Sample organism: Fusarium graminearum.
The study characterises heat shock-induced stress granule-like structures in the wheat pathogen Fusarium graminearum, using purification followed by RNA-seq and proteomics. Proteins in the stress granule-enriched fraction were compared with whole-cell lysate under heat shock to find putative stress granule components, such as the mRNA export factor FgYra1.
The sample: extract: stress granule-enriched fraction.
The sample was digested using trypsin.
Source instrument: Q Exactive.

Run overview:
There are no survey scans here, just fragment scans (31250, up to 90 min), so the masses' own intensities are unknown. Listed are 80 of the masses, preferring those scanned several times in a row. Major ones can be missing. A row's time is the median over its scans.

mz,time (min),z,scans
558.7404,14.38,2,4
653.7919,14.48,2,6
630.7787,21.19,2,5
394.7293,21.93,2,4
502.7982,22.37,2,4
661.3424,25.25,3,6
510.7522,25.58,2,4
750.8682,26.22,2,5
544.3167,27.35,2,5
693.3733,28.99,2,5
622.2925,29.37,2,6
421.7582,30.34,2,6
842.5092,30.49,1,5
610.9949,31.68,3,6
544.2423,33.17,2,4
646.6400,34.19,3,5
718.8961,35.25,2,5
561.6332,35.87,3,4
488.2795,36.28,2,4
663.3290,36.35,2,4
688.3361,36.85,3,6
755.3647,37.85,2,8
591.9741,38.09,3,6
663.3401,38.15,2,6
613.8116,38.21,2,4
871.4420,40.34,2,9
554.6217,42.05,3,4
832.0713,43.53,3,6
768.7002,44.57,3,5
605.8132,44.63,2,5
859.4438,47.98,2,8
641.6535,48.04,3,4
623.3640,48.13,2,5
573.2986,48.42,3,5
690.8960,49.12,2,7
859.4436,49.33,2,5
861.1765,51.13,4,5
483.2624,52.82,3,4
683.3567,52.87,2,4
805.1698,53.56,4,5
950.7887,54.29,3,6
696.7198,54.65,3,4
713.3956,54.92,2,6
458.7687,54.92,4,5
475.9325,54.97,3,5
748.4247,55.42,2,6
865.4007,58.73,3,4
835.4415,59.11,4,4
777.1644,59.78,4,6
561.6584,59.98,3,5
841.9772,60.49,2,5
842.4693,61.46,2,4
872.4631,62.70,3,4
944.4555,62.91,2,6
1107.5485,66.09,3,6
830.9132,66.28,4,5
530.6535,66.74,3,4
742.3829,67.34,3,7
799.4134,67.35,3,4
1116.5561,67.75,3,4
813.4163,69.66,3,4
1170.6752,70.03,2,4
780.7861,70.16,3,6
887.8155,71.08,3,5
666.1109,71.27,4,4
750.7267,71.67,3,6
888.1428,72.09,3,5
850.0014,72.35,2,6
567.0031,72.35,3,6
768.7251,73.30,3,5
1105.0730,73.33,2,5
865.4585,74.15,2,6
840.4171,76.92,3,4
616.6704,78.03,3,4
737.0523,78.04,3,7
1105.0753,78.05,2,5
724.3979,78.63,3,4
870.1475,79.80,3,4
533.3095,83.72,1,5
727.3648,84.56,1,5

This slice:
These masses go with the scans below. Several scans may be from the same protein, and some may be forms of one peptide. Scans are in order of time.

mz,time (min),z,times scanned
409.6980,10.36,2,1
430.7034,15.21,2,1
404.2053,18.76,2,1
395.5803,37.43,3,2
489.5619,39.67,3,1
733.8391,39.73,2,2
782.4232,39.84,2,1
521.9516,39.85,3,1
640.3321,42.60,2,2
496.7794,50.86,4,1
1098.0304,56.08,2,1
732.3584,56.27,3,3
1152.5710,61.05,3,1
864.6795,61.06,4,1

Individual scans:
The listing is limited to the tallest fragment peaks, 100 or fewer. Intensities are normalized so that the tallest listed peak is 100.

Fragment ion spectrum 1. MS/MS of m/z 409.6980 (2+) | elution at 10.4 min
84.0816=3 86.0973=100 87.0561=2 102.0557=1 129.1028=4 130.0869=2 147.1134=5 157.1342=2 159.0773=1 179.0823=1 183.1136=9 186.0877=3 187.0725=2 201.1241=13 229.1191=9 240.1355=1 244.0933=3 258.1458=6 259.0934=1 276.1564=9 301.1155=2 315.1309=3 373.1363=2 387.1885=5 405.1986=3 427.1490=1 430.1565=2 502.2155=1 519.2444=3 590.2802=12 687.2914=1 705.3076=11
Labelled peaks:
m/z 147.1134: y1
m/z 276.1564: y2
m/z 405.1986: y3
m/z 519.2444: y4
m/z 590.2802: y5
m/z 705.3076: y6
m/z 229.1191: b2
m/z 129.1028: y1-H2O
m/z 130.0869: y1-NH3
m/z 258.1458: y2-H2O
m/z 387.1885: y3-H2O
m/z 502.2155: y4-NH3
m/z 687.2914: y6-H2O
m/z 201.1241: a2
m/z 159.0773: int DA-CO
m/z 186.0877: int AN
m/z 187.0725: int DA
m/z 244.0933: int NE
m/z 259.0934: int EE
m/z 301.1155: int DAN
m/z 315.1309: int ANE
m/z 373.1363: int NEE
m/z 430.1565: int DANE
m/z 84.0816: K-NH3 immonium
m/z 86.0973: L/I immonium
m/z 87.0561: N immonium
m/z 102.0557: E immonium
Proposed peptide: LDANEEK - 0.99

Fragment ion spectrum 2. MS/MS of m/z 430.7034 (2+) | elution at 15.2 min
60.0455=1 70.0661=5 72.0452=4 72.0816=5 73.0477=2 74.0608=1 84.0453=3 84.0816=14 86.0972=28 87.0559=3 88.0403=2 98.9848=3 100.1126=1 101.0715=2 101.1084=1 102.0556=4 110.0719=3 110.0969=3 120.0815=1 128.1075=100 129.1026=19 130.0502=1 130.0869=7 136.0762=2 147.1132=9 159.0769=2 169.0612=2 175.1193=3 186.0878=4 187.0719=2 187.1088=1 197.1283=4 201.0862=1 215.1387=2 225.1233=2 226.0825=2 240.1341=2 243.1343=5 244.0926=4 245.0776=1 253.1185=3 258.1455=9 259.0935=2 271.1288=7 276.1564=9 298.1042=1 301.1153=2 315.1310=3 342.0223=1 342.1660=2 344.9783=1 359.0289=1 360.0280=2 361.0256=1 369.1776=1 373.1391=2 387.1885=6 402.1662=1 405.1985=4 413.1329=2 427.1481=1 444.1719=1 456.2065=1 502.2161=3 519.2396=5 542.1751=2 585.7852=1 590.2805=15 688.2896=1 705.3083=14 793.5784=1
Compared with scan 1, this peptide measures about 42.01 Da heavier. The peaks in common include that scan's y1, y2, y3, y4, y5 and y6. Moved by the same mass: scan 1's b2 to 271.1288.
Labelled peaks:
m/z 147.1132: y1
m/z 276.1564: y2
m/z 405.1985: y3
m/z 519.2396: y4
m/z 590.2805: y5
m/z 705.3083: y6
m/z 271.1288: b2
m/z 342.1660: b3
m/z 456.2065: b4
m/z 129.1026: y1-H2O
m/z 130.0869: y1-NH3
m/z 258.1455: y2-H2O
m/z 387.1885: y3-H2O
m/z 502.2161: y4-NH3
m/z 688.2896: y6-NH3
m/z 253.1185: b2-H2O
m/z 128.1075: a1
m/z 243.1343: a2
m/z 159.0769: int DA-CO
m/z 186.0878: int AN
m/z 187.0719: int DA
m/z 226.0825: int NE-H2O
m/z 244.0926: int NE
m/z 259.0935: int EE
m/z 301.1153: int DAN
m/z 315.1310: int ANE
m/z 373.1391: int NEE
m/z 444.1719: int ANEE
m/z 84.0453: E-H2O immonium
m/z 84.0816: K-NH3 immonium
m/z 86.0972: L/I immonium
m/z 87.0559: N immonium
m/z 88.0403: D immonium
m/z 101.1084: K immonium
m/z 102.0556: E immonium
Proposed peptide: [Acetyl]-LDANEEK - 0.90

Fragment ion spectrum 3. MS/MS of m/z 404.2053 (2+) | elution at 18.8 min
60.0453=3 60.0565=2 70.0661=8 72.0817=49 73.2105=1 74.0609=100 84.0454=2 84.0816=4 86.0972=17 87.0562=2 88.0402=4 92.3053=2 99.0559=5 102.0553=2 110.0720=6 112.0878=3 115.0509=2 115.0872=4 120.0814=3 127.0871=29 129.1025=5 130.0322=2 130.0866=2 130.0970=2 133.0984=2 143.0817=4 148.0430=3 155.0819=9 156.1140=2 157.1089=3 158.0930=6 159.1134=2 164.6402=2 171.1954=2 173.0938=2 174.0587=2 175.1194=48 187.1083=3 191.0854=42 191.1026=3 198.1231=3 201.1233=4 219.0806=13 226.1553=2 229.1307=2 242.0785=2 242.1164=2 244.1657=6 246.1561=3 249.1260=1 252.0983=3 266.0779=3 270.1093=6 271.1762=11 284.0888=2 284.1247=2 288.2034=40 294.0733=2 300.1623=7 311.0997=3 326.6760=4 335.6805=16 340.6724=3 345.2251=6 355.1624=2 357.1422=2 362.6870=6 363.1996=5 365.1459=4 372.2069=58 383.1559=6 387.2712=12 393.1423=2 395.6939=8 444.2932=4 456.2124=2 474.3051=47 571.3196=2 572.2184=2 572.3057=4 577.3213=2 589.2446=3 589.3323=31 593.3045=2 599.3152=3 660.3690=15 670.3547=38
Labelled peaks:
m/z 175.1194: y1
m/z 288.2034: y2
m/z 387.2712: y3
m/z 474.3051: y4
m/z 589.3323: y5
m/z 660.3690: y6
m/z 219.0806: b2
m/z 157.1089: y1-H2O
m/z 158.0930: y1-NH3
m/z 271.1762: y2-NH3
m/z 571.3196: y5-H2O
m/z 572.3057: y5-NH3
m/z 155.0819: b2-CH4SO
m/z 270.1093: b3-CH4SO
m/z 357.1422: b4-CH4SO
m/z 456.2124: b5-CH4SO
m/z 191.0854: a2
m/z 372.2069: precursor-CH4SO++
m/z 395.6939: precursor-NH3++
m/z 159.1134: int SV-CO
m/z 187.1083: int SV
m/z 60.0453: S immonium
m/z 72.0817: V immonium
m/z 86.0972: L/I immonium
m/z 88.0402: D immonium
m/z 112.0878: R-NH3 immonium
Proposed peptide: M[Oxidation]ADSVLR - 0.99

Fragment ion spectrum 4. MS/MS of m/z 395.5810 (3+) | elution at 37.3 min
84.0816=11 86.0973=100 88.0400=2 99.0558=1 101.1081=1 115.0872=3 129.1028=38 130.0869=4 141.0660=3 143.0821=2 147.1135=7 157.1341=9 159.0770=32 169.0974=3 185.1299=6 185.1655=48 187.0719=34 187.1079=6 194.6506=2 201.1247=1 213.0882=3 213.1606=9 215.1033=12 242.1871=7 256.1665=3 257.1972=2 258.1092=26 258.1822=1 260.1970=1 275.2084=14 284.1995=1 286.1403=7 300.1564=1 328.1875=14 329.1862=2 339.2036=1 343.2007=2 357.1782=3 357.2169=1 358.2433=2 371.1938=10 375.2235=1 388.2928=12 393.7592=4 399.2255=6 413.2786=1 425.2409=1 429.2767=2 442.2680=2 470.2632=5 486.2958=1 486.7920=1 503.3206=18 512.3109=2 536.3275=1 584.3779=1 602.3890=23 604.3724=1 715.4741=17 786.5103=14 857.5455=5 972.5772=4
Labelled peaks:
m/z 147.1135: y1
m/z 275.2084: y2
m/z 388.2928: y3
m/z 194.6506: y3++
m/z 503.3206: y4
m/z 602.3890: y5
m/z 715.4741: y6
m/z 358.2433: y6++
m/z 786.5103: y7
m/z 393.7592: y7++
m/z 857.5455: y8
m/z 429.2767: y8++
m/z 972.5772: y9
m/z 486.7920: y9++
m/z 536.3275: y10++
m/z 213.1606: b2
m/z 328.1875: b3
m/z 399.2255: b4
m/z 470.2632: b5
m/z 129.1028: y1-H2O
m/z 130.0869: y1-NH3
m/z 257.1972: y2-H2O
m/z 258.1822: y2-NH3
m/z 486.2958: y4-NH3
m/z 584.3779: y5-H2O
m/z 185.1655: a2
m/z 442.2680: a5
m/z 115.0872: int AA-CO
m/z 143.0821: int AA
m/z 157.1341: int AL-CO
m/z 159.0770: int DA-CO
m/z 185.1299: int AL
m/z 187.0719: int DA
m/z 187.1079: int VD-CO
m/z 215.1033: int VD
m/z 242.1871: int LK
m/z 256.1665: int AAL
m/z 258.1092: int DAA
m/z 284.1995: int ALV
m/z 286.1403: int VDA
m/z 357.1782: int VDAA
m/z 357.2169: int DLK
m/z 371.1938: int DAAL
m/z 84.0816: K-NH3 immonium
m/z 86.0973: L/I immonium
m/z 88.0400: D immonium
m/z 101.1081: K immonium
Proposed peptide: LVDAALVDLKK - 0.99

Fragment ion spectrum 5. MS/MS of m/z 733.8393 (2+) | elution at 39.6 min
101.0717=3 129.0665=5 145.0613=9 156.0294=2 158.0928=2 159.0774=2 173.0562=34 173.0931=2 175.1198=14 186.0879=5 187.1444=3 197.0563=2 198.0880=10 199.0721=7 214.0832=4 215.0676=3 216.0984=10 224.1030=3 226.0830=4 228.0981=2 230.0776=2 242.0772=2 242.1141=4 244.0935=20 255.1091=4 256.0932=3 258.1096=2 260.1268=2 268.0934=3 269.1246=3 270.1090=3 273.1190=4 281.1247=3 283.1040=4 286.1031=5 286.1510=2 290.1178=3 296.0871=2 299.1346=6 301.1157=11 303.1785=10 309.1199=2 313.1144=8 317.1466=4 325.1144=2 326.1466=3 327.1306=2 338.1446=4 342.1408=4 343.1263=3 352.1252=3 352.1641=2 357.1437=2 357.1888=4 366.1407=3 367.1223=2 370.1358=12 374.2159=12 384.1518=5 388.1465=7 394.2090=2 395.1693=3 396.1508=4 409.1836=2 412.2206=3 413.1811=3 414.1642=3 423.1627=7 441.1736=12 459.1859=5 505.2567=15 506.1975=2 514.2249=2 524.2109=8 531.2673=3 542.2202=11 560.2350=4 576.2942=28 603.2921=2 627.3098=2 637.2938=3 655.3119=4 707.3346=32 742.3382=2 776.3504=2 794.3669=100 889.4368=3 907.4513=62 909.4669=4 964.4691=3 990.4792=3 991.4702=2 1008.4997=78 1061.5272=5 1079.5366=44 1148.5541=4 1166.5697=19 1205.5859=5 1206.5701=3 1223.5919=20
Labelled peaks:
m/z 175.1198: y1
m/z 303.1785: y3
m/z 374.2159: y4
m/z 505.2567: y5
m/z 576.2942: y6
m/z 707.3346: y7
m/z 794.3669: y8
m/z 907.4513: y9
m/z 1008.4997: y10
m/z 1079.5366: y11
m/z 1166.5697: y12
m/z 1223.5919: y13
m/z 173.0562: b2
m/z 244.0935: b3
m/z 301.1157: b4
m/z 388.1465: b5
m/z 459.1859: b6
m/z 560.2350: b7
m/z 158.0928: y1-NH3
m/z 286.1510: y3-NH3
m/z 357.1888: y4-NH3
m/z 776.3504: y8-H2O
m/z 889.4368: y9-H2O
m/z 991.4702: y10-NH3
m/z 1061.5272: y11-H2O
m/z 531.2673: y11-H2O++
m/z 1148.5541: y12-H2O
m/z 1205.5859: y13-H2O
m/z 1206.5701: y13-NH3
m/z 603.2921: y13-H2O++
m/z 226.0830: b3-H2O
m/z 283.1040: b4-H2O
m/z 370.1358: b5-H2O
m/z 441.1736: b6-H2O
m/z 542.2202: b7-H2O
m/z 655.3119: b8-H2O
m/z 742.3382: b9-H2O
m/z 145.0613: a2
m/z 216.0984: a3
m/z 273.1190: a4
m/z 101.0717: int GA-CO
m/z 129.0665: int GA
m/z 159.0774: int SA
m/z 173.0931: int AT
m/z 186.0879: int GAG
m/z 242.1141: int SAT-H2O
m/z 260.1268: int SAT
m/z 290.1178: int SMA
m/z 317.1466: int GSAT
Proposed peptide: DGAGSATLSMAMAGAR - 0.99

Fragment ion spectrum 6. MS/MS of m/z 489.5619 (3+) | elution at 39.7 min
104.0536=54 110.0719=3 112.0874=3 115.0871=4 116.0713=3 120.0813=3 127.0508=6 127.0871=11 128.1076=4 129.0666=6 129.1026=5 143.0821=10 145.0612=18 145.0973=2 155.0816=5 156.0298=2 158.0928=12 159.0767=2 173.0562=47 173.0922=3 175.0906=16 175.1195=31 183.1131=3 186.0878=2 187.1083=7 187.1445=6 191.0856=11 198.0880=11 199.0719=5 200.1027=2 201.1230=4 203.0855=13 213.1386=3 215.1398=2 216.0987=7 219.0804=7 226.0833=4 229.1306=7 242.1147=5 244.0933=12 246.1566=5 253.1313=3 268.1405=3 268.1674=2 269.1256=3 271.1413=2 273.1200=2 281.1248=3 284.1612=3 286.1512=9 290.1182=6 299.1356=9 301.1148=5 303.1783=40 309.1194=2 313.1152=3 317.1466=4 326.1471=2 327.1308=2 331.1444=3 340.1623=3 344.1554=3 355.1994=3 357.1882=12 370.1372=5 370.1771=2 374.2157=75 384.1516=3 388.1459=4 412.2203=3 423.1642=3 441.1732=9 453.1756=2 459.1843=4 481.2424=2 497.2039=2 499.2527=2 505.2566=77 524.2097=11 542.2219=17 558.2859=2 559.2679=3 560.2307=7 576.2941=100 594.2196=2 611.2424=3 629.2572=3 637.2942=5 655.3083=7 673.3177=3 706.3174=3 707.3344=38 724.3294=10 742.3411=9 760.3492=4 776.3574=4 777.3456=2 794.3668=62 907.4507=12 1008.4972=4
Same neutral mass as scan 5, in a different charge state and at about the same time. Recurring here: that scan's y3, y4, y5, y6, y7, y8, y9 and y10.
Labelled peaks:
m/z 175.1195: y1
m/z 246.1566: y2
m/z 303.1783: y3
m/z 374.2157: y4
m/z 505.2566: y5
m/z 253.1313: y5++
m/z 576.2941: y6
m/z 707.3344: y7
m/z 794.3668: y8
m/z 907.4507: y9
m/z 1008.4972: y10
m/z 173.0562: b2
m/z 244.0933: b3
m/z 301.1148: b4
m/z 388.1459: b5
m/z 459.1843: b6
m/z 560.2307: b7
m/z 673.3177: b8
m/z 760.3492: b9
m/z 158.0928: y1-NH3
m/z 229.1306: y2-NH3
m/z 286.1512: y3-NH3
m/z 357.1882: y4-NH3
m/z 559.2679: y6-NH3
m/z 776.3574: y8-H2O
m/z 777.3456: y8-NH3
m/z 226.0833: b3-H2O
m/z 370.1372: b5-H2O
m/z 441.1732: b6-H2O
m/z 542.2219: b7-H2O
m/z 655.3083: b8-H2O
m/z 742.3411: b9-H2O
m/z 145.0612: a2
m/z 216.0987: a3
m/z 273.1200: a4
m/z 129.0666: int GA
m/z 145.0973: int AT-CO
m/z 155.0816: int AT-H2O
m/z 159.0767: int SA
m/z 173.0922: int AT
m/z 175.0906: int MA-CO
m/z 183.1131: int LS-H2O
m/z 186.0878: int GAG
m/z 187.1445: int TL-CO
m/z 191.0856: int SM-CO
m/z 200.1027: int AGA
m/z 201.1230: int LS
m/z 203.0855: int MA
m/z 215.1398: int TL
m/z 219.0804: int SM
m/z 290.1182: int SMA
m/z 317.1466: int GSAT
m/z 331.1444: int AMAG
m/z 104.0536: M immonium
m/z 112.0874: R-NH3 immonium
Proposed peptide: DGAGSATLSMAMAGAR - 0.99

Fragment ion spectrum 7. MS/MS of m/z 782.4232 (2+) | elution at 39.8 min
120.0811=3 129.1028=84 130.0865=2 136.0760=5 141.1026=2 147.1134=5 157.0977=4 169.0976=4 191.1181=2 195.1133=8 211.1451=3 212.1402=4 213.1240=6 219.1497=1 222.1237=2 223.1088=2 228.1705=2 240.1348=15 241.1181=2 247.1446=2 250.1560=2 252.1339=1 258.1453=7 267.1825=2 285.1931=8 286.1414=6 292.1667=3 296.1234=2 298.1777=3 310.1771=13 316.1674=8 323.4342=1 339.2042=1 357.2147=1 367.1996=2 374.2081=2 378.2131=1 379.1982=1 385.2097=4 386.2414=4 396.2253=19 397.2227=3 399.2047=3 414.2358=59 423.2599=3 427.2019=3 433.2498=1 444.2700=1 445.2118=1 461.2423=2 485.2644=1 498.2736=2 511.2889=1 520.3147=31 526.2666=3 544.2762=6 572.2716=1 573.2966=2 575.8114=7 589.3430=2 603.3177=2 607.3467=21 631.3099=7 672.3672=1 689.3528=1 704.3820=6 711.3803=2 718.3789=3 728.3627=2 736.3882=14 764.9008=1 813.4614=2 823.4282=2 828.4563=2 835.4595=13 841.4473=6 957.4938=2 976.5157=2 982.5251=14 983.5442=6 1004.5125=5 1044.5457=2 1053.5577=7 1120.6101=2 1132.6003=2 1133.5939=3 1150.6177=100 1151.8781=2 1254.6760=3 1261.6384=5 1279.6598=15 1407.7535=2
Labelled peaks:
m/z 147.1134: y1
m/z 310.1771: y2
m/z 423.2599: y3
m/z 520.3147: y4
m/z 607.3467: y5
m/z 736.3882: y6
m/z 835.4595: y7
m/z 982.5251: y8
m/z 1053.5577: y9
m/z 1150.6177: y10
m/z 575.8114: y10++
m/z 1279.6598: y11
m/z 1407.7535: y12
m/z 704.3820: y12++
m/z 157.0977: b2
m/z 285.1931: b3
m/z 414.2358: b4
m/z 511.2889: b5
m/z 828.4563: b8
m/z 1044.5457: b10
m/z 1254.6760: b12
m/z 130.0865: y1-NH3
m/z 292.1667: y2-H2O
m/z 718.3789: y6-H2O
m/z 1132.6003: y10-H2O
m/z 1133.5939: y10-NH3
m/z 1261.6384: y11-H2O
m/z 267.1825: b3-H2O
m/z 396.2253: b4-H2O
m/z 711.3803: b7-H2O
m/z 129.1028: a2
m/z 386.2414: a4
m/z 141.1026: int PA-CO
m/z 169.0976: int PA
m/z 211.1451: int PL
m/z 219.1497: int FV-CO
m/z 228.1705: int VK
m/z 240.1348: int KE-H2O
m/z 247.1446: int FV
m/z 258.1453: int KE
m/z 298.1777: int SPL
m/z 316.1674: int PAF
m/z 339.2042: int VKE-H2O
m/z 357.2147: int VKE
m/z 374.2081: int PLY
m/z 445.2118: int EPAF
m/z 461.2423: int SPLY
m/z 544.2762: int PAFVE
m/z 631.3099: int PAFVES
m/z 120.0811: F immonium
m/z 136.0760: Y immonium
Proposed peptide: GVKEPAFVESPLYK - 0.99

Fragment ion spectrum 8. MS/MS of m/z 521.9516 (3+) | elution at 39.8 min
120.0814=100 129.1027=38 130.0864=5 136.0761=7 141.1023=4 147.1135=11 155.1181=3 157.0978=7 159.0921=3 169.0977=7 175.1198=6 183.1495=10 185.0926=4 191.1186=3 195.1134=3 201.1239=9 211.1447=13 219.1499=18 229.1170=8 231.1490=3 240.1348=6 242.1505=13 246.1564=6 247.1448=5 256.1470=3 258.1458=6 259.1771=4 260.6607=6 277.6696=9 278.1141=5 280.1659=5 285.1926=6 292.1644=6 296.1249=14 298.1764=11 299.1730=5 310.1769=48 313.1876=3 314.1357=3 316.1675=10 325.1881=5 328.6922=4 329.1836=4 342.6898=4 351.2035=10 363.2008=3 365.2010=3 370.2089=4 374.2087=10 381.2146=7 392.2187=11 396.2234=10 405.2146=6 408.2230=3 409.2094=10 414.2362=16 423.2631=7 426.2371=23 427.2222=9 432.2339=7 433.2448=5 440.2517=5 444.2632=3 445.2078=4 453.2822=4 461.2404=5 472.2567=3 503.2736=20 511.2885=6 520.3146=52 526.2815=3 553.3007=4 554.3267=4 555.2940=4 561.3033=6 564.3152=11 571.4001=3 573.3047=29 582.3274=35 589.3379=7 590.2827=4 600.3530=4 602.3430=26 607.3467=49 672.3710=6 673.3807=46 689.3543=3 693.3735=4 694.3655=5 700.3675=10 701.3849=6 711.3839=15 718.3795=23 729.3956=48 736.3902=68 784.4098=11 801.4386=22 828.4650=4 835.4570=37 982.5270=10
Same neutral mass as scan 7, at another charge and at about the same time. Shared peaks include that scan's y1, y2, y3, y4, y5, y6, y7 and y8.
Labelled peaks:
m/z 147.1135: y1
m/z 310.1769: y2
m/z 423.2631: y3
m/z 520.3146: y4
m/z 260.6607: y4++
m/z 607.3467: y5
m/z 736.3902: y6
m/z 835.4570: y7
m/z 982.5270: y8
m/z 427.2222: y11+++
m/z 157.0978: b2
m/z 285.1926: b3
m/z 414.2362: b4
m/z 511.2885: b5
m/z 256.1470: b5++
m/z 582.3274: b6
m/z 729.3956: b7
m/z 365.2010: b7++
m/z 828.4650: b8
m/z 130.0864: y1-NH3
m/z 292.1644: y2-H2O
m/z 589.3379: y5-H2O
m/z 718.3795: y6-H2O
m/z 396.2234: b4-H2O
m/z 247.1448: b5-H2O++
m/z 564.3152: b6-H2O
m/z 711.3839: b7-H2O
m/z 700.3675: b13-H2O++
m/z 129.1027: a2
m/z 141.1023: int PA-CO
m/z 169.0977: int PA
m/z 183.1495: int PL-CO
m/z 185.0926: int SP
m/z 201.1239: int VE-CO
m/z 211.1447: int PL
m/z 229.1170: int VE
m/z 240.1348: int KE-H2O
m/z 258.1458: int KE
m/z 280.1659: int SPL-H2O
m/z 296.1249: int ESP-H2O
m/z 298.1764: int SPL
m/z 314.1357: int ESP
m/z 316.1675: int PAF
m/z 374.2087: int PLY
m/z 426.2371: int KEPA
m/z 445.2078: int EPAF
m/z 461.2404: int SPLY
m/z 120.0814: F immonium
m/z 136.0761: Y immonium
Proposed peptide: GVKEPAFVESPLYK - 0.99
Probable second peptide in the scan: AGLQAVAWAR (2+, m/z 521.79): y1 175.1198, b3 242.1505, y2 246.1564, b4 370.2089, y3 432.2339, y4 503.2736, y5 602.3430, y6 673.3807, y7 801.4386

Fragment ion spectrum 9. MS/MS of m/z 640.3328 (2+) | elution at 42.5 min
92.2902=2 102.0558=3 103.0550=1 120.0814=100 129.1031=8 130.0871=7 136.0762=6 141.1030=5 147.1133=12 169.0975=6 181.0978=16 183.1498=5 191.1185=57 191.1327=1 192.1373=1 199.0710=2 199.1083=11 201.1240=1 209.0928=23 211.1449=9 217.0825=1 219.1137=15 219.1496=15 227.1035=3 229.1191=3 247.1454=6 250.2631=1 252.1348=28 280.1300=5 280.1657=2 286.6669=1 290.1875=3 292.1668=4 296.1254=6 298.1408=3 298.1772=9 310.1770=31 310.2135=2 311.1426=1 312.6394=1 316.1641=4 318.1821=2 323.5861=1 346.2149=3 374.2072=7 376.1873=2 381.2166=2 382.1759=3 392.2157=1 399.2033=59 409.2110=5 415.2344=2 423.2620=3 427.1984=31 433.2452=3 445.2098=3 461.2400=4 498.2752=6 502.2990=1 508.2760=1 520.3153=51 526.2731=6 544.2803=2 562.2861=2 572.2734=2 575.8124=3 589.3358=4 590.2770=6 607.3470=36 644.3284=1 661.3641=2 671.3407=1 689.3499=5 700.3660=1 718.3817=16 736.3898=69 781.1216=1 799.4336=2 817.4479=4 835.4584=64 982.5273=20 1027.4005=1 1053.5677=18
Against scan 7, the neutral mass is about 284.18 Da lighter. Recurring here: that scan's y3, y4, y5, y6, y7, y8, y9 and y10++. Shifted by that mass: that scan's b5 to 227.1035 (b2 here), b8 to 544.2803 (b5 here).
Labelled peaks:
m/z 147.1133: y1
m/z 310.1770: y2
m/z 423.2620: y3
m/z 520.3153: y4
m/z 607.3470: y5
m/z 736.3898: y6
m/z 835.4584: y7
m/z 982.5273: y8
m/z 1053.5677: y9
m/z 575.8124: y10++
m/z 227.1035: b2
m/z 298.1408: b3
m/z 445.2098: b4
m/z 544.2803: b5
m/z 129.1031: y1-H2O
m/z 130.0871: y1-NH3
m/z 292.1668: y2-H2O
m/z 589.3358: y5-H2O
m/z 718.3817: y6-H2O
m/z 817.4479: y7-H2O
m/z 209.0928: b2-H2O
m/z 280.1300: b3-H2O
m/z 427.1984: b4-H2O
m/z 526.2731: b5-H2O
m/z 102.0558: a1
m/z 199.1083: a2
m/z 141.1030: int PA-CO
m/z 169.0975: int PA
m/z 183.1498: int PL-CO
m/z 191.1185: int AF-CO
m/z 199.0710: int ES-H2O
m/z 201.1240: int VE-CO
m/z 211.1449: int PL
m/z 217.0825: int ES
m/z 219.1137: int AF
m/z 219.1496: int FV-CO
m/z 229.1191: int VE
m/z 247.1454: int FV
m/z 280.1657: int SPL-H2O
m/z 298.1772: int SPL
m/z 316.1641: int PAF
m/z 318.1821: int AFV
m/z 374.2072: int PLY
m/z 376.1873: int FVE
m/z 415.2344: int PAFV
m/z 461.2400: int SPLY
m/z 120.0814: F immonium
m/z 136.0762: Y immonium
Proposed peptide: EPAFVESPLYK - 0.99

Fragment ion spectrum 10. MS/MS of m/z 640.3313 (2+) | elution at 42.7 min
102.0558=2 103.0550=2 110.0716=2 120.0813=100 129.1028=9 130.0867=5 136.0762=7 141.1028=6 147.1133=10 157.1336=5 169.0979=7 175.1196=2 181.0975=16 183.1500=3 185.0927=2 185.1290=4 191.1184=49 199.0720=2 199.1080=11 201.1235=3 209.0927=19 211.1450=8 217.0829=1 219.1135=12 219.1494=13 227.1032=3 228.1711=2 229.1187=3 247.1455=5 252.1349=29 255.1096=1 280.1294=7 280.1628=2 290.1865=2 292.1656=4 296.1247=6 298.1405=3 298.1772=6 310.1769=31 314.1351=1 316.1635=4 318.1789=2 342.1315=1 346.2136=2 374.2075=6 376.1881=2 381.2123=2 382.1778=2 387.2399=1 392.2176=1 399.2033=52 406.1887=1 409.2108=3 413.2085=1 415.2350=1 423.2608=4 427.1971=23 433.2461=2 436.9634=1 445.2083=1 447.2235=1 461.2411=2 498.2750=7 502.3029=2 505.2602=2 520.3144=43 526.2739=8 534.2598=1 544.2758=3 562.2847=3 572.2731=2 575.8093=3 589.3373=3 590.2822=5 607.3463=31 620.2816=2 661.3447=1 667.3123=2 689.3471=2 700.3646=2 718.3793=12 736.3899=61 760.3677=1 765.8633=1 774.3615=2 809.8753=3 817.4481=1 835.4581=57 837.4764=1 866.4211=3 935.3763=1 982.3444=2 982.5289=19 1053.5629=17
The same precursor as scan 9 and at about the same time. Recurring here: scan 9's y3, y4, y5, y6, y7, y8, y9 and y10++.
Labelled peaks:
m/z 147.1133: y1
m/z 310.1769: y2
m/z 423.2608: y3
m/z 520.3144: y4
m/z 607.3463: y5
m/z 736.3899: y6
m/z 835.4581: y7
m/z 982.5289: y8
m/z 1053.5629: y9
m/z 575.8093: y10++
m/z 227.1032: b2
m/z 298.1405: b3
m/z 445.2083: b4
m/z 544.2758: b5
m/z 129.1028: y1-H2O
m/z 130.0867: y1-NH3
m/z 292.1656: y2-H2O
m/z 502.3029: y4-H2O
m/z 589.3373: y5-H2O
m/z 718.3793: y6-H2O
m/z 817.4481: y7-H2O
m/z 209.0927: b2-H2O
m/z 280.1294: b3-H2O
m/z 427.1971: b4-H2O
m/z 102.0558: a1
m/z 199.1080: a2
m/z 141.1028: int PA-CO
m/z 169.0979: int PA
m/z 183.1500: int PL-CO
m/z 185.0927: int SP
m/z 191.1184: int AF-CO
m/z 199.0720: int ES-H2O
m/z 201.1235: int VE-CO
m/z 211.1450: int PL
m/z 217.0829: int ES
m/z 219.1135: int AF
m/z 219.1494: int FV-CO
m/z 229.1187: int VE
m/z 247.1455: int FV
m/z 296.1247: int ESP-H2O
m/z 298.1772: int SPL
m/z 314.1351: int ESP
m/z 316.1635: int PAF
m/z 374.2075: int PLY
m/z 376.1881: int FVE
m/z 415.2350: int PAFV
m/z 447.2235: int AFVE
m/z 461.2411: int SPLY
m/z 120.0813: F immonium
m/z 136.0762: Y immonium
Proposed peptide: EPAFVESPLYK - 0.99

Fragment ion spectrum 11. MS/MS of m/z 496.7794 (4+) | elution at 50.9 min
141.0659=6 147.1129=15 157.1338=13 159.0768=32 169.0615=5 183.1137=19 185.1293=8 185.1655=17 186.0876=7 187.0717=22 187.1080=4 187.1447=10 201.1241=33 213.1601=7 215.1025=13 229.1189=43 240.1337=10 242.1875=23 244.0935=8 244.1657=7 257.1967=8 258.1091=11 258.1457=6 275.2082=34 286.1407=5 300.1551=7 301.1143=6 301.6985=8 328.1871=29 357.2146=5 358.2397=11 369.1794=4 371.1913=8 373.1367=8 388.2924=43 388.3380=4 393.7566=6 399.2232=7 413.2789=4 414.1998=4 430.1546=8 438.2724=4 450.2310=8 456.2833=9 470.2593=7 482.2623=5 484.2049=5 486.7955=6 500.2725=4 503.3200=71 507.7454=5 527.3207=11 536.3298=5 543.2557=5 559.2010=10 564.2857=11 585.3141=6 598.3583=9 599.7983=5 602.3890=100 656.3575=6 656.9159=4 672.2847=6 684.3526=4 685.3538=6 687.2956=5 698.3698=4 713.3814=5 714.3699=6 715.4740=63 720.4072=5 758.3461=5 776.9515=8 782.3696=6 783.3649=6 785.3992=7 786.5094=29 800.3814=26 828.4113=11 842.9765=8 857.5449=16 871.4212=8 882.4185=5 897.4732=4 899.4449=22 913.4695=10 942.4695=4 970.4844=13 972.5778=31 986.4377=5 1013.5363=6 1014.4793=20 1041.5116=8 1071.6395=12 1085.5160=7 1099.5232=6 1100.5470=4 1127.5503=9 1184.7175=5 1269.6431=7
Relative to scan 4, this peptide measures about 799.37 Da heavier. Shared peaks include scan 4's y6, y6++, y7, y7++, y8, y9, y9++ and y10++. Shifted by that mass: that scan's b3 to 1127.5503 (b10 here), b5 to 1269.6431 (b12 here).
Labelled peaks:
m/z 147.1129: y1
m/z 275.2082: y2
m/z 388.2924: y3
m/z 503.3200: y4
m/z 602.3890: y5
m/z 301.6985: y5++
m/z 715.4740: y6
m/z 358.2397: y6++
m/z 786.5094: y7
m/z 393.7566: y7++
m/z 857.5449: y8
m/z 972.5778: y9
m/z 486.7955: y9++
m/z 1071.6395: y10
m/z 536.3298: y10++
m/z 1184.7175: y11
m/z 656.9159: y12++
m/z 438.2724: y12+++
m/z 842.9765: y15++
m/z 229.1189: b2
m/z 300.1551: b3
m/z 414.1998: b4
m/z 672.2847: b6
m/z 800.3814: b7
m/z 913.4695: b8
m/z 1127.5503: b10
m/z 564.2857: b10++
m/z 599.7983: b11++
m/z 1269.6431: b12
m/z 257.1967: y2-H2O
m/z 527.3207: y10-H2O++
m/z 776.9515: y14-H2O++
m/z 782.3696: b7-H2O
m/z 783.3649: b7-NH3
m/z 201.1241: a2
m/z 157.1338: int AL-CO
m/z 159.0768: int DA-CO
m/z 185.1293: int AL
m/z 185.1655: int LV-CO
m/z 186.0876: int AN
m/z 187.0717: int DA
m/z 187.1080: int VD-CO
m/z 213.1601: int LV
m/z 215.1025: int VD
m/z 240.1337: int EK-H2O
m/z 242.1875: int KL
m/z 244.0935: int NE
m/z 258.1091: int DAA
m/z 258.1457: int EK
m/z 286.1407: int VDA
m/z 301.1143: int DAN
m/z 328.1871: int LVD
m/z 357.2146: int DLK
m/z 371.1913: int DAAL
m/z 373.1367: int NEE
m/z 399.2232: int LVDA
m/z 430.1546: int DANE
m/z 456.2833: int KLVD
m/z 500.2725: int EEKL
Proposed peptide: LDANEEKLVDAALVDLKK - 0.99

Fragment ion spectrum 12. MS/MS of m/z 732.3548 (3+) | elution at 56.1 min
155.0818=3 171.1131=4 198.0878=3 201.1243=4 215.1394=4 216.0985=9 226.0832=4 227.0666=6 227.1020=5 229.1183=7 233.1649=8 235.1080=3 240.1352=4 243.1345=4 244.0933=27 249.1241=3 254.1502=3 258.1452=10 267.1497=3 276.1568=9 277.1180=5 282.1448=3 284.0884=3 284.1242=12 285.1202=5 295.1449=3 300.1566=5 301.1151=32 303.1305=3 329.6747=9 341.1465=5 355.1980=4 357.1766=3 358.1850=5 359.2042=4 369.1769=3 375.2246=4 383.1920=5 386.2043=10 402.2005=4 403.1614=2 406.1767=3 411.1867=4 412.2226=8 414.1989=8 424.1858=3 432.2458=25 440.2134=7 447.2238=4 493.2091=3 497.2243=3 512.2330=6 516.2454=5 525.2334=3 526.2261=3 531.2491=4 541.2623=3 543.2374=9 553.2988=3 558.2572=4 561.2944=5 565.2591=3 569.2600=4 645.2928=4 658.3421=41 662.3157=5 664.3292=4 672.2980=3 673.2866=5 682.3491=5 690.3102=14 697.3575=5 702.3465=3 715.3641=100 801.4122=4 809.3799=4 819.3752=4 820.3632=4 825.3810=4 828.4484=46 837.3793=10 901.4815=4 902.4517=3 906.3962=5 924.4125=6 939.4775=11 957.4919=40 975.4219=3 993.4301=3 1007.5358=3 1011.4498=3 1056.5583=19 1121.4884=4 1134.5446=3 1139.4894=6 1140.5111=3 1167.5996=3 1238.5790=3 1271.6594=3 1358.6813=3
Labelled peaks:
m/z 276.1568: y2
m/z 375.2246: y3
m/z 432.2458: y4
m/z 561.2944: y5
m/z 658.3421: y6
m/z 329.6747: y6++
m/z 715.3641: y7
m/z 358.1850: y7++
m/z 828.4484: y8
m/z 957.4919: y9
m/z 1056.5583: y10
m/z 1271.6594: y12
m/z 1358.6813: y13
m/z 244.0933: b2
m/z 301.1151: b3
m/z 414.1989: b4
m/z 543.2374: b5
m/z 690.3102: b6
m/z 837.3793: b7
m/z 924.4125: b8
m/z 1011.4498: b9
m/z 1238.5790: b11
m/z 258.1452: y2-H2O
m/z 697.3575: y7-H2O
m/z 939.4775: y9-H2O
m/z 1167.5996: y11-NH3
m/z 226.0832: b2-H2O
m/z 227.0666: b2-NH3
m/z 284.0884: b3-NH3
m/z 525.2334: b5-H2O
m/z 672.2980: b6-H2O
m/z 673.2866: b6-NH3
m/z 819.3752: b7-H2O
m/z 906.3962: b8-H2O
m/z 993.4301: b9-H2O
m/z 1121.4884: b10-H2O
m/z 216.0985: a2
m/z 386.2043: a4
m/z 662.3157: a6
m/z 809.3799: a7
m/z 155.0818: int GP
m/z 171.1131: int GI
m/z 201.1243: int VE-CO
m/z 215.1394: int IE-CO
m/z 227.1020: int PE
m/z 229.1183: int VE
m/z 235.1080: int FS
m/z 243.1345: int IE
m/z 249.1241: int EF-CO
m/z 267.1497: int FF-CO
m/z 277.1180: int EF
m/z 282.1448: int GIE-H2O
m/z 284.1242: int GPE
m/z 285.1202: int SSQ-H2O
m/z 295.1449: int FF
m/z 300.1566: int GIE
m/z 303.1305: int SSQ
m/z 341.1465: int GPEG
m/z 357.1766: int QVE
m/z 383.1920: int PEGV
m/z 402.2005: int SSQV
m/z 406.1767: int EFF-H2O
m/z 424.1858: int EFF
m/z 447.2238: int GIEF
m/z 512.2330: int PEGVE
Proposed peptide: DQGIEFFSSQVELGPEGVEK - 0.99

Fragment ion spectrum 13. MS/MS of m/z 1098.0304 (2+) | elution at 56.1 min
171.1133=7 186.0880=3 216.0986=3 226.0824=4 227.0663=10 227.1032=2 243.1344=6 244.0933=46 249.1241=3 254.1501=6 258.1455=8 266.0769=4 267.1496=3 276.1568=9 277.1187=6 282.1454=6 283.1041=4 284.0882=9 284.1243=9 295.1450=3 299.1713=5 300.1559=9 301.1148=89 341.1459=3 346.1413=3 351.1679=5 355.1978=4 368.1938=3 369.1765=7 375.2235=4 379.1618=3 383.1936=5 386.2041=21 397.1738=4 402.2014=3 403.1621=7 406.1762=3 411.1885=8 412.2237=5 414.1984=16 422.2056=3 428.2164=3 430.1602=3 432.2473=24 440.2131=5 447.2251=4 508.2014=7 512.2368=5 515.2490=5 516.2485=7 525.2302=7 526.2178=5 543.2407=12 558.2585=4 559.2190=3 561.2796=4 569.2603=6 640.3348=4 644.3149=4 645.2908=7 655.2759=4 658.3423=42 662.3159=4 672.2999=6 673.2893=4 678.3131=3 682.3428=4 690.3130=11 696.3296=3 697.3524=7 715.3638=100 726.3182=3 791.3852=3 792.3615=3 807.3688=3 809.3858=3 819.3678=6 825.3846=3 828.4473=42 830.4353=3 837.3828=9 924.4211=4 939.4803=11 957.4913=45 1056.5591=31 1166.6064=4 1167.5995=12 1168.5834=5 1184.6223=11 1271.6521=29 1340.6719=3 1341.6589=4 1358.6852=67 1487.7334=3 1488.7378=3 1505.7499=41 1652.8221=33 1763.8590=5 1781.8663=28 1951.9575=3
Same neutral mass as scan 12, at another charge and at about the same time. Recurring here: that scan's y4, y6, y7, y8, y9, y10, y12 and y13.
Labelled peaks:
m/z 276.1568: y2
m/z 375.2235: y3
m/z 432.2473: y4
m/z 658.3423: y6
m/z 715.3638: y7
m/z 828.4473: y8
m/z 957.4913: y9
m/z 1056.5591: y10
m/z 1184.6223: y11
m/z 1271.6521: y12
m/z 1358.6852: y13
m/z 1505.7499: y14
m/z 1652.8221: y15
m/z 1781.8663: y16
m/z 1951.9575: y18
m/z 244.0933: b2
m/z 301.1148: b3
m/z 414.1984: b4
m/z 543.2407: b5
m/z 690.3130: b6
m/z 837.3828: b7
m/z 924.4211: b8
m/z 258.1455: y2-H2O
m/z 640.3348: y6-H2O
m/z 697.3524: y7-H2O
m/z 939.4803: y9-H2O
m/z 1166.6064: y11-H2O
m/z 1167.5995: y11-NH3
m/z 1340.6719: y13-H2O
m/z 1341.6589: y13-NH3
m/z 1487.7334: y14-H2O
m/z 1488.7378: y14-NH3
m/z 1763.8590: y16-H2O
m/z 226.0824: b2-H2O
m/z 227.0663: b2-NH3
m/z 283.1041: b3-H2O
m/z 284.0882: b3-NH3
m/z 397.1738: b4-NH3
m/z 525.2302: b5-H2O
m/z 526.2178: b5-NH3
m/z 672.2999: b6-H2O
m/z 673.2893: b6-NH3
m/z 819.3678: b7-H2O
m/z 216.0986: a2
m/z 386.2041: a4
m/z 515.2490: a5
m/z 662.3159: a6
m/z 809.3858: a7
m/z 171.1133: int GI
m/z 186.0880: int QG
m/z 227.1032: int PE
m/z 243.1344: int IE
m/z 249.1241: int EF-CO
m/z 267.1496: int FF-CO
m/z 277.1187: int EF
m/z 282.1454: int GIE-H2O
m/z 284.1243: int GPE
m/z 295.1450: int FF
m/z 299.1713: int QGI
m/z 300.1559: int GIE
m/z 341.1459: int GPEG
m/z 383.1936: int PEGV
m/z 402.2014: int SSQV
m/z 428.2164: int QGIE
m/z 447.2251: int GIEF
m/z 512.2368: int PEGVE
Proposed peptide: DQGIEFFSSQVELGPEGVEK - 0.99

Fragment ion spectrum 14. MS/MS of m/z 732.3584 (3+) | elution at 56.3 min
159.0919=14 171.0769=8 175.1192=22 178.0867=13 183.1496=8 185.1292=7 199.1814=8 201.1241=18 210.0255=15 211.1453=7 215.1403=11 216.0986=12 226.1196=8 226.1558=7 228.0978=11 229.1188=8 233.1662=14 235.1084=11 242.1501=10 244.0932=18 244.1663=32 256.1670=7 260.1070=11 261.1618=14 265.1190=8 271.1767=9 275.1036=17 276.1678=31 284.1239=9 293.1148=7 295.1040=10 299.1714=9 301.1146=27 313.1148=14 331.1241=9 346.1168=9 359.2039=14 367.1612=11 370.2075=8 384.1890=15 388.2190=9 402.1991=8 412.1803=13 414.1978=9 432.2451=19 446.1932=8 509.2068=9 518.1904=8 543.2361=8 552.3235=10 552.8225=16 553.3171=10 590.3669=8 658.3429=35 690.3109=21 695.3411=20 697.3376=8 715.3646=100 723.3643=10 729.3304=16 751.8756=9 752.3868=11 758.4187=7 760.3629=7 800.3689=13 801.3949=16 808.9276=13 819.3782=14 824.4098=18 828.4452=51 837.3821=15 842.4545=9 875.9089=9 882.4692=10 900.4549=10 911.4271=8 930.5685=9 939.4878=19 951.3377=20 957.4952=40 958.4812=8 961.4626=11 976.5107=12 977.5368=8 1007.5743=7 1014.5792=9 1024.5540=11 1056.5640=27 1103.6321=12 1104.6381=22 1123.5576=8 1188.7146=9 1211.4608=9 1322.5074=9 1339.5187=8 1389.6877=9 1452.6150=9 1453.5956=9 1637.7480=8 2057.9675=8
Same neutral mass as scan 13, at another charge and at about the same time. Shared peaks include that scan's b6, b7, y4, y6, y7, y8, y9 and y10.
Labelled peaks:
m/z 432.2451: y4
m/z 658.3429: y6
m/z 715.3646: y7
m/z 828.4452: y8
m/z 957.4952: y9
m/z 1056.5640: y10
m/z 244.0932: b2
m/z 301.1146: b3
m/z 414.1978: b4
m/z 543.2361: b5
m/z 690.3109: b6
m/z 837.3821: b7
m/z 939.4878: y9-H2O
m/z 819.3782: b7-H2O
m/z 216.0986: a2
m/z 284.1239: int GPE
m/z 299.1714: int QGI
m/z 402.1991: int SSQV
Proposed peptide: DQGIEFFSSQVELGPEGVEK - 0.99

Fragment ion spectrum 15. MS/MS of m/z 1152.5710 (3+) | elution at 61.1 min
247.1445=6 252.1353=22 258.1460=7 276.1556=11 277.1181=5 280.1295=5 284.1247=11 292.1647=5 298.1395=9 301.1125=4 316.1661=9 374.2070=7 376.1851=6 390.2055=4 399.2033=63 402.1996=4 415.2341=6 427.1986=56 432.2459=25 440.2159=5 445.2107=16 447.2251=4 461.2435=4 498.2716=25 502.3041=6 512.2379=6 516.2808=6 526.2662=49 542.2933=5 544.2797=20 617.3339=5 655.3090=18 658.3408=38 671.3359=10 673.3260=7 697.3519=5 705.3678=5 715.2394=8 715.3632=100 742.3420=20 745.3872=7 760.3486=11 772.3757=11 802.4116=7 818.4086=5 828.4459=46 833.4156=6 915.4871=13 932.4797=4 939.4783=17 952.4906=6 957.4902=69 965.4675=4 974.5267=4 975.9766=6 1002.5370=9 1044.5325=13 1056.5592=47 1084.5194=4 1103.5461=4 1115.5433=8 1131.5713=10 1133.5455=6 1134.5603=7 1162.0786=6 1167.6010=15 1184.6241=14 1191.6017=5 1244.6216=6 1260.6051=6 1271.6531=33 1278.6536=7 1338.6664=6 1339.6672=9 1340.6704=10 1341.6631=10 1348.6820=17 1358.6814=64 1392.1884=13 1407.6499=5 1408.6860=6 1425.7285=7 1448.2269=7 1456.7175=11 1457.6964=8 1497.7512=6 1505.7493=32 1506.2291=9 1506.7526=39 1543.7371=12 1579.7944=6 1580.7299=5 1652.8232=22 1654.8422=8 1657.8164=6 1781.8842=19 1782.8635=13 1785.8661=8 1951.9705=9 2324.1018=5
Compared with scan 14, this peptide measures about 1260.64 Da heavier. The peaks in common include that scan's y4, y6, y7, y8, y9 and y10.
Labelled peaks:
m/z 276.1556: y2
m/z 432.2459: y4
m/z 658.3408: y6
m/z 715.3632: y7
m/z 828.4459: y8
m/z 957.4902: y9
m/z 1056.5592: y10
m/z 1184.6241: y11
m/z 1271.6531: y12
m/z 1358.6814: y13
m/z 1505.7493: y14
m/z 1652.8232: y15
m/z 1781.8842: y16
m/z 1951.9705: y18
m/z 1162.0786: y21++
m/z 1348.6820: y24++
m/z 1392.1884: y25++
m/z 1456.7175: y26++
m/z 1506.2291: y27++
m/z 1579.7944: y28++
m/z 298.1395: b3
m/z 445.2107: b4
m/z 544.2797: b5
m/z 673.3260: b6
m/z 760.3486: b7
m/z 1133.5455: b10
m/z 975.9766: b17++
m/z 1448.2269: b26++
m/z 258.1460: y2-H2O
m/z 697.3519: y7-H2O
m/z 939.4783: y9-H2O
m/z 1167.6010: y11-NH3
m/z 1340.6704: y13-H2O
m/z 1341.6631: y13-NH3
m/z 671.3359: y13-NH3++
m/z 818.4086: y15-NH3++
m/z 1339.6672: y24-H2O++
m/z 1497.7512: y27-NH3++
m/z 1654.8422: y30-H2O++
m/z 280.1295: b3-H2O
m/z 427.1986: b4-H2O
m/z 526.2662: b5-H2O
m/z 655.3090: b6-H2O
m/z 742.3420: b7-H2O
m/z 952.4906: b9-H2O
m/z 1115.5433: b10-H2O
m/z 1244.6216: b11-NH3
m/z 1543.7371: b14-H2O
m/z 772.3757: b14-H2O++
m/z 1657.8164: b15-NH3
m/z 1785.8661: b16-H2O
m/z 1084.5194: b19-NH3++
m/z 516.2808: a5
m/z 247.1445: int FV
m/z 277.1181: int EF
m/z 284.1247: int GPE
m/z 292.1647: int YK
m/z 301.1125: int DQG
m/z 316.1661: int PAF
m/z 374.2070: int PLY
m/z 376.1851: int FVE
m/z 390.2055: int IEF
m/z 402.1996: int SSQV
m/z 415.2341: int PAFV
m/z 447.2251: int AFVE
m/z 461.2435: int SPLY
m/z 502.3041: int PLYK
m/z 512.2379: int PEGVE
m/z 617.3339: int PLYKD
m/z 745.3872: int PLYKDQ
m/z 1506.7526: y14 13C
Proposed peptide: EPAFVESPLYKDQGIEFFSSQVELGPEGVEK - 0.99

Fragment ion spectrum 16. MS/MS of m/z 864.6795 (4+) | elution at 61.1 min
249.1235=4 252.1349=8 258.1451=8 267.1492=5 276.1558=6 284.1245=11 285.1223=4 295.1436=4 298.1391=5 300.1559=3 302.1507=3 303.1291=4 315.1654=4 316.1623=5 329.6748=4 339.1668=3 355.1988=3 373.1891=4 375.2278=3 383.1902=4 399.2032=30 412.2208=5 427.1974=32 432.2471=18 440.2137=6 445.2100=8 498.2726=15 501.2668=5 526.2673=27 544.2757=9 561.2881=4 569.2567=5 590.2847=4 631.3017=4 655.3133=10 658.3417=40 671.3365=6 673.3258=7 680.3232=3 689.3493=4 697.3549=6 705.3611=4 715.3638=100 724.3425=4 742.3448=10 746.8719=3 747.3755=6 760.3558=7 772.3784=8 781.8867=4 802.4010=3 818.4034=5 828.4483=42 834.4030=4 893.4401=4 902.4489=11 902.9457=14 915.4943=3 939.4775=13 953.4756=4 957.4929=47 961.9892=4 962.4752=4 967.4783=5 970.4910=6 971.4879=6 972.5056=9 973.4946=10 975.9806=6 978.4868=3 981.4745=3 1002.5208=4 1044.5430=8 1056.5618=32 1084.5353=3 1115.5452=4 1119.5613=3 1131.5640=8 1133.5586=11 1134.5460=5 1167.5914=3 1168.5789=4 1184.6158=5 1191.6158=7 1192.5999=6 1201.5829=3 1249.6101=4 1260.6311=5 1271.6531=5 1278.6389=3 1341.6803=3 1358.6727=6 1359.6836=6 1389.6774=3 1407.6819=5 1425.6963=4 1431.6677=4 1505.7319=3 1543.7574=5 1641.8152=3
Same neutral mass as scan 15, in a different charge state and at about the same time. Shared peaks include scan 15's y6, y7, y8, y9, y10, y11, y12 and y13.
Labelled peaks:
m/z 276.1558: y2
m/z 375.2278: y3
m/z 432.2471: y4
m/z 561.2881: y5
m/z 658.3417: y6
m/z 329.6748: y6++
m/z 715.3638: y7
m/z 828.4483: y8
m/z 957.4929: y9
m/z 1056.5618: y10
m/z 1184.6158: y11
m/z 1271.6531: y12
m/z 1358.6727: y13
m/z 971.4879: y26+++
m/z 298.1391: b3
m/z 445.2100: b4
m/z 544.2757: b5
m/z 673.3258: b6
m/z 760.3558: b7
m/z 970.4910: b9
m/z 1133.5586: b10
m/z 902.4489: b16++
m/z 975.9806: b17++
m/z 258.1451: y2-H2O
m/z 697.3549: y7-H2O
m/z 939.4775: y9-H2O
m/z 1167.5914: y11-NH3
m/z 671.3365: y13-NH3++
m/z 818.4034: y15-NH3++
m/z 427.1974: b4-H2O
m/z 526.2673: b5-H2O
m/z 655.3133: b6-H2O
m/z 742.3448: b7-H2O
m/z 1115.5452: b10-H2O
m/z 680.3232: b12-NH3++
m/z 1543.7574: b14-H2O
m/z 772.3784: b14-H2O++
m/z 893.4401: b16-H2O++
m/z 967.4783: b17-NH3++
m/z 267.1492: int FF-CO
m/z 284.1245: int GPE
m/z 285.1223: int SSQ-H2O
m/z 295.1436: int FF
m/z 300.1559: int GIE
m/z 303.1291: int SSQ
m/z 315.1654: int SQV
m/z 902.9457: b16++ 13C
m/z 1359.6836: y13 13C
Proposed peptide: EPAFVESPLYKDQGIEFFSSQVELGPEGVEK - 0.99

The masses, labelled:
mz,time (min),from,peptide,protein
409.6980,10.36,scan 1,LDANEEK,Malate dehydrogenase (A0A2H3HBP4)
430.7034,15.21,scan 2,[Acetyl]-LDANEEK,Malate dehydrogenase (A0A2H3HBP4)
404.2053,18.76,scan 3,M[Oxidation]ADSVLR,Malate dehydrogenase (A0A2H3HBP4)
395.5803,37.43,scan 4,LVDAALVDLKK,Malate dehydrogenase (A0A2H3HBP4)
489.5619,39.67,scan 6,DGAGSATLSMAMAGAR,Malate dehydrogenase (A0A2H3HBP4)
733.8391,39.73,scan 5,DGAGSATLSMAMAGAR,Malate dehydrogenase (A0A2H3HBP4)
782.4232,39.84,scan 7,GVKEPAFVESPLYK,Malate dehydrogenase (A0A2H3HBP4)
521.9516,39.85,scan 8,GVKEPAFVESPLYK,Malate dehydrogenase (A0A2H3HBP4)
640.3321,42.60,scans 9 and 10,EPAFVESPLYK,Malate dehydrogenase (A0A2H3HBP4)
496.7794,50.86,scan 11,LDANEEKLVDAALVDLKK,Malate dehydrogenase (A0A2H3HBP4)
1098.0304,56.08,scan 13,DQGIEFFSSQVELGPEGVEK,Malate dehydrogenase (A0A2H3HBP4)
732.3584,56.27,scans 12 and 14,DQGIEFFSSQVELGPEGVEK,Malate dehydrogenase (A0A2H3HBP4)
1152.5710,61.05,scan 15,EPAFVESPLYKDQGIEFFSSQVELGPEGVEK,Malate dehydrogenase (A0A2H3HBP4)
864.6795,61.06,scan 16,EPAFVESPLYKDQGIEFFSSQVELGPEGVEK,Malate dehydrogenase (A0A2H3HBP4)

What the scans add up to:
- Scans 1, 2, 3, 4, 5, 6, 7, 8, 9, 10, 11, 12, 13, 14, 15 and 16: 9 peptides of Malate dehydrogenase (FUG_LOCUS477691, A0A2H3HBP4, Gibberella zeae). These scans cover residues 235-257, 264-297 and 304-321 of its 336 residues.